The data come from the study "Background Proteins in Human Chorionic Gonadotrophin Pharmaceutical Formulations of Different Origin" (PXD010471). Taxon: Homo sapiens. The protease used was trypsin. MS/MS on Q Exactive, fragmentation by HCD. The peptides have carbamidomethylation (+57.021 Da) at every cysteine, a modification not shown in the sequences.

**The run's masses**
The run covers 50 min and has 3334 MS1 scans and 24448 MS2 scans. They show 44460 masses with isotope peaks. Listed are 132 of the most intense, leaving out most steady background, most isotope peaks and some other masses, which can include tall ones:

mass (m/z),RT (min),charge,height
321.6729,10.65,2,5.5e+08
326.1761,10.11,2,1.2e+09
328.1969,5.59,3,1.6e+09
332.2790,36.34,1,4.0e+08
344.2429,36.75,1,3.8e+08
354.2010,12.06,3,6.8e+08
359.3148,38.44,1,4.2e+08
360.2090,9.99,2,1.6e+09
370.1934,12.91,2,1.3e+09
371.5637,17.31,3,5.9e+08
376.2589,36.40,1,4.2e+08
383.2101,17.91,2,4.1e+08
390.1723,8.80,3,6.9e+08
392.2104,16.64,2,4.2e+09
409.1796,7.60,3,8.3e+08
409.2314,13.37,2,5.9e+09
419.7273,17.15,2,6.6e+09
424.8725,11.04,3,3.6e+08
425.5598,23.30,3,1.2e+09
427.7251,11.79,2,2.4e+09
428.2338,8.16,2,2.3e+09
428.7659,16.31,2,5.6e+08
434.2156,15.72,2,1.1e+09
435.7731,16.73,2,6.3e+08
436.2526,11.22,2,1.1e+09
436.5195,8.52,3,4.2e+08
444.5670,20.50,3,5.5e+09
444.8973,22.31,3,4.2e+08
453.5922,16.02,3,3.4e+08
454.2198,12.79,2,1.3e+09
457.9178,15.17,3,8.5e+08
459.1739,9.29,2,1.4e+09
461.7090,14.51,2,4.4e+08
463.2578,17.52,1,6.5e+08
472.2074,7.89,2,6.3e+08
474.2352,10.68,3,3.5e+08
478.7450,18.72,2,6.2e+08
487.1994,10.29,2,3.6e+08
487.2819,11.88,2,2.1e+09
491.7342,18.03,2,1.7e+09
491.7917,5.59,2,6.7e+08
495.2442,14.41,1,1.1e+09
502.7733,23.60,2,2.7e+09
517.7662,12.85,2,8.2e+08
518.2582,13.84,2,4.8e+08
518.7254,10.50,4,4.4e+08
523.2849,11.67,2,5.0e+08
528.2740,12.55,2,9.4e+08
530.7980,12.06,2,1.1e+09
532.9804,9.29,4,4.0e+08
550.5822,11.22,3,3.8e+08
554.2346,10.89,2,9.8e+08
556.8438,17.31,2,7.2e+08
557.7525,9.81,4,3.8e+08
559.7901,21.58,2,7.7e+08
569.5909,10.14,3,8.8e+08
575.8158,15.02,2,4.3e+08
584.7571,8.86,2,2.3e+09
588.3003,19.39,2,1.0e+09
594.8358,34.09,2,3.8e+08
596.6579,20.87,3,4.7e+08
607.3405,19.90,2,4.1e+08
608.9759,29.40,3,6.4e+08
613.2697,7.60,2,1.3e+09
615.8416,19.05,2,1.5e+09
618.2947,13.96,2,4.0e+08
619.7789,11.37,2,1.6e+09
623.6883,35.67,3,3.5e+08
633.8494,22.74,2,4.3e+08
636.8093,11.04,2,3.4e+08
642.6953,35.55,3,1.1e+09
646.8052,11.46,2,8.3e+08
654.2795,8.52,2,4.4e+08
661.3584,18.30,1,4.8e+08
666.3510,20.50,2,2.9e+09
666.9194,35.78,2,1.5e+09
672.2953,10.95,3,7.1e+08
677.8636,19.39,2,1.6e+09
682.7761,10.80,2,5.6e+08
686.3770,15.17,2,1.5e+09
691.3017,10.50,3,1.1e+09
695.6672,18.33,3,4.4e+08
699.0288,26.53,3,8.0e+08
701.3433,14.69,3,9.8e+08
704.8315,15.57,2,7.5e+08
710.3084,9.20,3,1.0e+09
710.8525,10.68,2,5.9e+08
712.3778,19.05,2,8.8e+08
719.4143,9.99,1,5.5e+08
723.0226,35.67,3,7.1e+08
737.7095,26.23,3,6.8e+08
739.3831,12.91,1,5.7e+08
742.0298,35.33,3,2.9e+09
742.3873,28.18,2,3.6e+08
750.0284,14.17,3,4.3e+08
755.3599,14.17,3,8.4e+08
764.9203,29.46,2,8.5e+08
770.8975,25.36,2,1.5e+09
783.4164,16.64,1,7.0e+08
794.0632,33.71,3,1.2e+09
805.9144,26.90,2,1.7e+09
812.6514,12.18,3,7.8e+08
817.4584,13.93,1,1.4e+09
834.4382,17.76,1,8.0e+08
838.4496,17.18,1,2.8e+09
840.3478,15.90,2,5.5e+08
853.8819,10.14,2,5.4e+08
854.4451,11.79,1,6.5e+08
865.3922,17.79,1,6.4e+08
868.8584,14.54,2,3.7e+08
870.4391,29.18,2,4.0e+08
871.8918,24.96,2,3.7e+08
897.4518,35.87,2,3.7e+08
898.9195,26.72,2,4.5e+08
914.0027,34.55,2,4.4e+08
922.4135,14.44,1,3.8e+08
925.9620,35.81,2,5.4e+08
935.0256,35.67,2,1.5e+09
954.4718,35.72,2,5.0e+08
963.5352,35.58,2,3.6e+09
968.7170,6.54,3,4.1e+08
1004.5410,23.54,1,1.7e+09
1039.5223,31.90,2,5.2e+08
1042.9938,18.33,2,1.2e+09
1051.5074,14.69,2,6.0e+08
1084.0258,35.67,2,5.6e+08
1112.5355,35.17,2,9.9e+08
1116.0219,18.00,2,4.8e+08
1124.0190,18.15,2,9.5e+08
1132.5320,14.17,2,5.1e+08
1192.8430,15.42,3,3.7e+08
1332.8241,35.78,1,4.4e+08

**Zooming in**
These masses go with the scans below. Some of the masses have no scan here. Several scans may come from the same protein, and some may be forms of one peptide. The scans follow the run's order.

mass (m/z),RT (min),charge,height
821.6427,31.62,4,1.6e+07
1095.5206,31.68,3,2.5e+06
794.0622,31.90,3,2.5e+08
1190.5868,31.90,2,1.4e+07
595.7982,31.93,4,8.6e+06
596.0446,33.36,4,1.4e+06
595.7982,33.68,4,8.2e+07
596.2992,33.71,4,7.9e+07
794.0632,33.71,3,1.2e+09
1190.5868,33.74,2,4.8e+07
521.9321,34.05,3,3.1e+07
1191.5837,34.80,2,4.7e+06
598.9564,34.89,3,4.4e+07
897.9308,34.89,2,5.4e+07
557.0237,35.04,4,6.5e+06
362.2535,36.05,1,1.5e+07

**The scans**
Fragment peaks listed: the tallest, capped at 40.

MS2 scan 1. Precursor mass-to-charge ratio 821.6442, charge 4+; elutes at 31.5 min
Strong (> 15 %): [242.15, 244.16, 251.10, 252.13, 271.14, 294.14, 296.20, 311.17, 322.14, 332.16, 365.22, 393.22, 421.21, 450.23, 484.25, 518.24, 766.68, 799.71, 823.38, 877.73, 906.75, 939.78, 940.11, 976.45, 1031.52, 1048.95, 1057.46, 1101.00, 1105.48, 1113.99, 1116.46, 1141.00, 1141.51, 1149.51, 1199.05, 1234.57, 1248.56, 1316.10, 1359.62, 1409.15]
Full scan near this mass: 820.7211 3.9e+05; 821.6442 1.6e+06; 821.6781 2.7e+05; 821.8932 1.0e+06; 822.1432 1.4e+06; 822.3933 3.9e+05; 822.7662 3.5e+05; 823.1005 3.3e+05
Rank 1: GVNPVVSYAVALSCQCALCRRSTTDCGGPK (90%)
Source protein: Choriogonadotropin subunit beta 3 (CGB3, P0DN86) (or a close relative)
Explained peaks: {"244.16": "y2", "518.24": "y5", "1057.46": "y18^2", "1113.99": "y19^2", "1149.51": "y20^2", "766.68": "y20^3", "1199.05": "y21^2", "799.71": "y21^3", "823.38": "y22^3", "1316.10": "y23^2", "877.73": "y23^3", "1359.62": "y24^2", "906.75": "y24^3", "1409.15": "y25^2", "939.78": "y25^3", "271.14": "b3", "1048.95": "y18-NH3^2", "1105.48": "y19-NH3^2", "1141.00": "y20-NH3^2", "450.23": "b5-NH3", "242.15": "int AVA", "251.10": "int SY", "296.20": "int PVV", "311.17": "int VNP", "322.14": "int SYA", "421.21": "int VSYA", "940.11": "y25^3+i"}

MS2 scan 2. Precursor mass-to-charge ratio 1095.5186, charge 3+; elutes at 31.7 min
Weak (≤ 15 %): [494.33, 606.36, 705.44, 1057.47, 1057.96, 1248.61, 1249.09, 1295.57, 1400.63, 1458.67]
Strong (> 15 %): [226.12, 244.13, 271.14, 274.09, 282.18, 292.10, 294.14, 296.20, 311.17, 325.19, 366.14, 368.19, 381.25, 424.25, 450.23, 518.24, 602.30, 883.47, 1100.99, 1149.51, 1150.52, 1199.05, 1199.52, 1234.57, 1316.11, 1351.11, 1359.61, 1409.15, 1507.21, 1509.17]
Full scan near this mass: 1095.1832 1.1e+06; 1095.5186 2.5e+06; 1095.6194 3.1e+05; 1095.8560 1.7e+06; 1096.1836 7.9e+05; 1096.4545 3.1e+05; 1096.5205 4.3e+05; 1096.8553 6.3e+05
Rank 1: GVNPVVSYAVALSCQCALCRRSTTDCGGPK with an M+1 precursor (90%)
Source protein: Choriogonadotropin subunit beta 3 (CGB3, P0DN86) (or a close relative)
Explained peaks: {"518.24": "y5", "1149.51": "y20^2", "1199.05": "y21^2", "1234.57": "y22^2", "1316.11": "y23^2", "1359.61": "y24^2", "1409.15": "y25^2", "1458.67": "y26^2", "1507.21": "y27^2", "271.14": "b3", "368.19": "b4", "1351.11": "y24-NH3^2", "1400.63": "y25-NH3^2", "450.23": "b5-NH3", "296.20": "int PVV", "311.17": "int VNP"}

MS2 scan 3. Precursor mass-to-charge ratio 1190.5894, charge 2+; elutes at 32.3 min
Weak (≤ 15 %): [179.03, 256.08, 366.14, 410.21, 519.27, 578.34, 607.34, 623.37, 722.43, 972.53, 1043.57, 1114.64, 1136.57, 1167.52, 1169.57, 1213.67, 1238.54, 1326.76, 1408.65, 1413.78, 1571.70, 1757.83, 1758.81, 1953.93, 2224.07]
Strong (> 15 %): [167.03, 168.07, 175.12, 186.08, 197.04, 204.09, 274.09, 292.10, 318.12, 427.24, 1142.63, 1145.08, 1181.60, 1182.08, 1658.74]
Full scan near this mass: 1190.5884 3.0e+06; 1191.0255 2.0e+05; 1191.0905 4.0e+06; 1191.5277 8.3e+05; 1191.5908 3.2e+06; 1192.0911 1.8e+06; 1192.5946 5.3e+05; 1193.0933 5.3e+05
Rank 1: RGVNPVVSYAVALSCQCALCR (99%)
Source protein: Choriogonadotropin subunit beta 3 (CGB3, P0DN86) (or a close relative)
Explained peaks: {"175.12": "y1", "519.27": "y4", "1167.52": "y9", "1238.54": "y10", "1408.65": "y12", "1571.70": "y13", "1658.74": "y14", "1757.83": "y15", "1953.93": "y17", "2224.07": "y20", "427.24": "b4", "623.37": "b6", "722.43": "b7", "972.53": "b9", "1043.57": "b10", "1142.63": "b11", "1213.67": "b12", "607.34": "b12^2", "1326.76": "b13", "1413.78": "b14", "318.12": "y2-NH3", "410.21": "b4-NH3", "1114.64": "a11", "1181.60": "p-H2O^2", "1182.08": "p-NH3^2"}

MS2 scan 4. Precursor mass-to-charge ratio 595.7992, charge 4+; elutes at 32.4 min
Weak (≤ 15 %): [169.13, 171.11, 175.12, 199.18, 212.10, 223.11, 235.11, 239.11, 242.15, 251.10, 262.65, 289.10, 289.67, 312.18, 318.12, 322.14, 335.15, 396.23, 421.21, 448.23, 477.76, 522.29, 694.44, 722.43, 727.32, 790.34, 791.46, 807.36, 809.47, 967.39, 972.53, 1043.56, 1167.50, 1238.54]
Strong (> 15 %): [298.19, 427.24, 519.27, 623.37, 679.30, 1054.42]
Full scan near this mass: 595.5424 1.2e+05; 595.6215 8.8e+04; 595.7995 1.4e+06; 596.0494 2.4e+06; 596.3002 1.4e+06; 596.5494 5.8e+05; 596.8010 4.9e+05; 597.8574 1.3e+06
Same neutral mass as scan 3, in a different charge state and at about the same time. Recurring here: scan 3's b6, b7, b9, b10, y1, y4, y9 and y10.
Rank 1: RGVNPVVSYAVALSCQCALCR (99%)
Source protein: Choriogonadotropin subunit beta 3 (CGB3, P0DN86) (or a close relative)
Explained peaks: {"175.12": "y1", "335.15": "y2", "448.23": "y3", "519.27": "y4", "679.30": "y5", "807.36": "y6", "967.39": "y7", "1054.42": "y8", "1167.50": "y9", "1238.54": "y10", "427.24": "b4", "262.65": "b5^2", "623.37": "b6", "312.18": "b6^2", "722.43": "b7", "809.47": "b8", "972.53": "b9", "1043.56": "b10", "522.29": "b10^2", "318.12": "y2-NH3", "790.34": "y6-NH3", "791.46": "b8-H2O", "396.23": "b8-H2O^2", "477.76": "b9-H2O^2", "694.44": "a7", "171.11": "int AV", "212.10": "int NP", "223.11": "int SY-CO", "235.11": "int YA", "242.15": "int AVA", "251.10": "int SY", "289.10": "int CQ", "322.14": "int SYA", "421.21": "int VSYA"}

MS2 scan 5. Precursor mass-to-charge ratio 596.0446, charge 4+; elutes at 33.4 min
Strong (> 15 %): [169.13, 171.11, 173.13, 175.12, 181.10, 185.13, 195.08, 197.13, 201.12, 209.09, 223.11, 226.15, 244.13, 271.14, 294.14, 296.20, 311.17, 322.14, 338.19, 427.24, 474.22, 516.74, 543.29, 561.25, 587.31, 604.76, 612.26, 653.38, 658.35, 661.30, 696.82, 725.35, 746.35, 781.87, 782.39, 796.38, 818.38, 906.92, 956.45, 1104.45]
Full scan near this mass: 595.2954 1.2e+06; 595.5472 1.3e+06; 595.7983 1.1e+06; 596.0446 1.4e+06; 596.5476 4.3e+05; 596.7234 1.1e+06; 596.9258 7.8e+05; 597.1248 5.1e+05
Rank 1: no confident match

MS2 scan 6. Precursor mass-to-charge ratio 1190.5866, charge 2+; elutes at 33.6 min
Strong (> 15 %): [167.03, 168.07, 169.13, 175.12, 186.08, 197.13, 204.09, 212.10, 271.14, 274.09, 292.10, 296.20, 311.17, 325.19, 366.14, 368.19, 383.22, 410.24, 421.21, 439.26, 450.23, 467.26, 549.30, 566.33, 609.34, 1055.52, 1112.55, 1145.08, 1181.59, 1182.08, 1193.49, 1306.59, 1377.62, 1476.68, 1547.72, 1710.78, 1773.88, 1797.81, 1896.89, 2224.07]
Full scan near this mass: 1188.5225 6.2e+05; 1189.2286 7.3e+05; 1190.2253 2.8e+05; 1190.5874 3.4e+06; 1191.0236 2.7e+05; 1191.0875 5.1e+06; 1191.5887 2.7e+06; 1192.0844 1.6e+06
Rank 1: GVNPVVSYAVALSCQCALCRR (90%)
Source protein: Choriogonadotropin subunit beta 3 (CGB3, P0DN86) (or a close relative)
Explained peaks: {"175.12": "y1", "1055.52": "y18^2", "2224.07": "y19", "1112.55": "y19^2", "271.14": "b3", "368.19": "b4", "467.26": "b5", "566.33": "b6", "1193.49": "y9-NH3", "1306.59": "y10-NH3", "1377.62": "y11-NH3", "1476.68": "y12-NH3", "1547.72": "y13-NH3", "1710.78": "y14-NH3", "1797.81": "y15-NH3", "1896.89": "y16-NH3", "450.23": "b5-NH3", "549.30": "b6-NH3", "439.26": "a5", "1181.59": "p-H2O^2", "1182.08": "p-NH3^2", "169.13": "int PV-CO", "197.13": "int PV", "212.10": "int NP", "296.20": "int PVV", "311.17": "int VNP", "410.24": "int VNPV", "421.21": "int VSYA"}

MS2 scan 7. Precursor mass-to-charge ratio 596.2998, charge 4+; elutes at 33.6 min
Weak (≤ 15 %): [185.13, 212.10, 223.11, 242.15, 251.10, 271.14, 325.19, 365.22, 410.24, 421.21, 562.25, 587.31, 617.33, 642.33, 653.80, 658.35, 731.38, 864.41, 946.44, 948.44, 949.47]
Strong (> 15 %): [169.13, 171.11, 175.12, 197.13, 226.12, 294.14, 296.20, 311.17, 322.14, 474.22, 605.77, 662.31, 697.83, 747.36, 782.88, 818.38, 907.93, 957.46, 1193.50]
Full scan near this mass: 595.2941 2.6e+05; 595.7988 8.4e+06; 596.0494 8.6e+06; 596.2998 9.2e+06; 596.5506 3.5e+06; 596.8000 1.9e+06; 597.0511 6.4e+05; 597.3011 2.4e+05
Rank 1: GVNPVVSYAVALSCQCALCRR with an M+2 precursor (98%)
Source protein: Choriogonadotropin subunit beta 3 (CGB3, P0DN86) (or a close relative)
Explained peaks: {"175.12": "y1", "562.25": "y8^2", "605.77": "y9^2", "662.31": "y10^2", "697.83": "y11^2", "747.36": "y12^2", "782.88": "y13^2", "864.41": "y14^2", "907.93": "y15^2", "957.46": "y16^2", "271.14": "b3", "474.22": "y3-NH3", "587.31": "y4-NH3", "658.35": "y5-NH3", "818.38": "y6-NH3", "946.44": "y7-NH3", "1193.50": "y9-NH3", "169.13": "int PV-CO", "171.11": "int AV", "185.13": "int AL", "197.13": "int PV", "212.10": "int NP", "223.11": "int SY-CO", "242.15": "int AVA", "251.10": "int SY", "296.20": "int PVV", "311.17": "int VNP", "322.14": "int SYA", "410.24": "int VNPV", "421.21": "int VSYA", "617.33": "int PVVSYA"}

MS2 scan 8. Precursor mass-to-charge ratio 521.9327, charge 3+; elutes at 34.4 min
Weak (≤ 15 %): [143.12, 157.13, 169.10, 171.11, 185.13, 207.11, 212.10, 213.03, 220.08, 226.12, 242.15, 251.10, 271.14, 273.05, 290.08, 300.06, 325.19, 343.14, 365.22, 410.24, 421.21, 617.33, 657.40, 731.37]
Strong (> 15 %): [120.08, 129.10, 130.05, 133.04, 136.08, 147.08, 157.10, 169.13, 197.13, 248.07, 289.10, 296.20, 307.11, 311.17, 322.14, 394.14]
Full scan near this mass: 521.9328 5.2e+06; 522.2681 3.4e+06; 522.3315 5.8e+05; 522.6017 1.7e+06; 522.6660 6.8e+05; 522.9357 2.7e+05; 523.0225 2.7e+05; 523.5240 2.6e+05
Rank 1: GVNPVVSYAVALSCQ (75%)
Source protein: Choriogonadotropin subunit beta 3 (CGB3, P0DN86) (or a close relative), if the peptide is right
Explained peaks: {"147.08": "y1", "307.11": "y2", "394.14": "y3", "157.10": "b2", "271.14": "b3", "130.05": "y1-NH3", "289.10": "y2-H2O", "290.08": "y2-NH3", "129.10": "a2", "143.12": "int AV-CO", "157.13": "int AL-CO", "169.13": "int PV-CO", "171.11": "int AV", "185.13": "int AL", "197.13": "int PV", "212.10": "int NP", "220.08": "int SC-CO", "242.15": "int AVA", "248.07": "int SC", "251.10": "int SY", "296.20": "int PVV", "311.17": "int VNP", "322.14": "int SYA", "410.24": "int VNPV", "421.21": "int VSYA", "133.04": "imm C(cam)", "136.08": "imm Y"}

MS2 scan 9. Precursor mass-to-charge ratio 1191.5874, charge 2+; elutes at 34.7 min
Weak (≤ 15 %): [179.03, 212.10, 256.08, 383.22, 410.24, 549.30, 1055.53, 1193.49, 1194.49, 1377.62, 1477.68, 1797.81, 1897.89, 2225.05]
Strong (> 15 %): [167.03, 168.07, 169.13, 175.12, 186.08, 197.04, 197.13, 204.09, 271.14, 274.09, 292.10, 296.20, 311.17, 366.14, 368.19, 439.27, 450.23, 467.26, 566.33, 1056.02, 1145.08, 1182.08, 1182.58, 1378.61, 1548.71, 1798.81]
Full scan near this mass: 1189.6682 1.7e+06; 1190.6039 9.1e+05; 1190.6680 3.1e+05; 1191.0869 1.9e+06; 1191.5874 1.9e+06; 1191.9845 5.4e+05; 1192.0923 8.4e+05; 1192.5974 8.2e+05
Rank 1: GVNPVVSYAVALSCQ(deam)CALCRR with an M+1 precursor (90%)
Source protein: Choriogonadotropin subunit beta 3 (CGB3, P0DN86) (or a close relative)
Explained peaks: {"175.12": "y1", "1056.02": "y18^2", "2225.05": "y19", "271.14": "b3", "368.19": "b4", "467.26": "b5", "566.33": "b6", "1193.49": "y9-H2O", "1194.49": "y9-NH3", "1377.62": "y11-H2O", "1378.61": "y11-NH3", "1477.68": "y12-NH3", "1548.71": "y13-NH3", "1797.81": "y15-H2O", "1798.81": "y15-NH3", "1897.89": "y16-NH3", "450.23": "b5-NH3", "549.30": "b6-NH3", "439.27": "a5", "1182.08": "p-H2O^2", "1182.58": "p-NH3^2", "296.20": "int PVV", "311.17": "int VNP", "410.24": "int VNPV"}

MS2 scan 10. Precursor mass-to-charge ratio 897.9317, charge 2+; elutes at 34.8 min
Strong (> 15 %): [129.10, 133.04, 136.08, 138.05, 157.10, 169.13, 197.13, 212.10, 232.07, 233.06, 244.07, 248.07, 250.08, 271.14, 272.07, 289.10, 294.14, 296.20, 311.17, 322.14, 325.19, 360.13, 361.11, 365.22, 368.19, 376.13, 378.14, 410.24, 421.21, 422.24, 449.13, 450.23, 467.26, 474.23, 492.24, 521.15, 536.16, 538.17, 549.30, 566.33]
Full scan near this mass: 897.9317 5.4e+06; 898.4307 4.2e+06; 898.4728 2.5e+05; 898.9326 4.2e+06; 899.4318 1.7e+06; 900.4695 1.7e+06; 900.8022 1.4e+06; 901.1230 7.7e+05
Compared with scan 6, the neutral mass is about 585.31 Da lighter. Recurring here: scan 6's b3, b4, b5 and b6.
Rank 1: GVNPVVSYAVALSCQCA (99%)
Source protein: Choriogonadotropin subunit beta 3 (CGB3, P0DN86) (or a close relative)
Explained peaks: {"250.08": "y2", "378.14": "y3", "538.17": "y4", "157.10": "b2", "271.14": "b3", "368.19": "b4", "467.26": "b5", "566.33": "b6", "232.07": "y2-H2O", "360.13": "y3-H2O", "361.11": "y3-NH3", "521.15": "y4-NH3", "450.23": "b5-NH3", "549.30": "b6-NH3", "129.10": "a2", "296.20": "int PVV", "311.17": "int VNP", "322.14": "int SYA", "376.13": "int SCQ", "410.24": "int VNPV", "421.21": "int VSYA", "449.13": "int CQC", "536.16": "int SCQC", "133.04": "imm C(cam)", "136.08": "imm Y"}

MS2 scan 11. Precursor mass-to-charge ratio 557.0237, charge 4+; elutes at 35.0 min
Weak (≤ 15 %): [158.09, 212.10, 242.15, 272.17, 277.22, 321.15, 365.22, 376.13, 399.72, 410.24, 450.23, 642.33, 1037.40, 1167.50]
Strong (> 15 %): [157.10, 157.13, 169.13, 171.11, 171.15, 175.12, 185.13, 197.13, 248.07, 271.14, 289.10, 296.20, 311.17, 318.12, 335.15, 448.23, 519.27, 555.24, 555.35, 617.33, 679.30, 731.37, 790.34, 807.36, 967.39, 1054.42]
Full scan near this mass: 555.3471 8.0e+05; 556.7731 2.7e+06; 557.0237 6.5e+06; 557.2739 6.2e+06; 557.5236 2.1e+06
Rank 1: GVNPVVSYAVALSCQCALCR with an M+1 precursor (98%)
Source protein: Choriogonadotropin subunit beta 3 (CGB3, P0DN86) (or a close relative)
Explained peaks: {"175.12": "y1", "335.15": "y2", "448.23": "y3", "519.27": "y4", "679.30": "y5", "807.36": "y6", "967.39": "y7", "1054.42": "y8", "1167.50": "y9", "157.10": "b2", "271.14": "b3", "158.09": "y1-NH3", "318.12": "y2-NH3", "790.34": "y6-NH3", "1037.40": "y8-NH3", "450.23": "b5-NH3", "157.13": "int AL-CO", "169.13": "int PV-CO", "171.11": "int AV", "185.13": "int AL", "197.13": "int PV", "212.10": "int NP", "242.15": "int AVA", "248.07": "int SC", "289.10": "int CQ", "296.20": "int PVV", "311.17": "int VNP", "376.13": "int SCQ", "410.24": "int VNPV", "617.33": "int PVVSYA"}

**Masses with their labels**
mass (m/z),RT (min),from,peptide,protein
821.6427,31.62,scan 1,GVNPVVSYAVALSCQCALCRRSTTDCGGPK,CGB3 (or a close relative)
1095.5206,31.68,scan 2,GVNPVVSYAVALSCQCALCRRSTTDCGGPK with an M+1 precursor,CGB3 (or a close relative)
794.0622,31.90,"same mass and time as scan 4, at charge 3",RGVNPVVSYAVALSCQCALCR,CGB3 (or a close relative)
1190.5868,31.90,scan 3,RGVNPVVSYAVALSCQCALCR,CGB3 (or a close relative)
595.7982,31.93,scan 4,RGVNPVVSYAVALSCQCALCR,CGB3 (or a close relative)
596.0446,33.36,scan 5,not assigned,-
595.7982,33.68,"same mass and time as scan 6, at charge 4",GVNPVVSYAVALSCQCALCRR,CGB3 (or a close relative)
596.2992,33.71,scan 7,GVNPVVSYAVALSCQCALCRR with an M+2 precursor,CGB3 (or a close relative)
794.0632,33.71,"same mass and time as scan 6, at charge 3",GVNPVVSYAVALSCQCALCRR,CGB3 (or a close relative)
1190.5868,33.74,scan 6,GVNPVVSYAVALSCQCALCRR,CGB3 (or a close relative)
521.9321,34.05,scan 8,GVNPVVSYAVALSCQ (uncertain),"CGB3 (or a close relative), if the peptide is right"
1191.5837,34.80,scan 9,GVNPVVSYAVALSCQ(deam)CALCRR with an M+1 precursor,CGB3 (or a close relative)
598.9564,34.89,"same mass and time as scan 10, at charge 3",GVNPVVSYAVALSCQCA,CGB3 (or a close relative)
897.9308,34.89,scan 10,GVNPVVSYAVALSCQCA,CGB3 (or a close relative)
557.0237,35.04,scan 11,GVNPVVSYAVALSCQCALCR with an M+1 precursor,CGB3 (or a close relative)
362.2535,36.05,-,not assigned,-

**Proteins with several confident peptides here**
- Scans 1, 2, 3, 4, 6, 7, 9, 10 and 11: 5 peptides of Choriogonadotropin subunit beta 3 (CGB3, P0DN86). These scans cover residues 94-124 of its 165 residues. Each could also come from a close relative. Scan 8 may belong here too.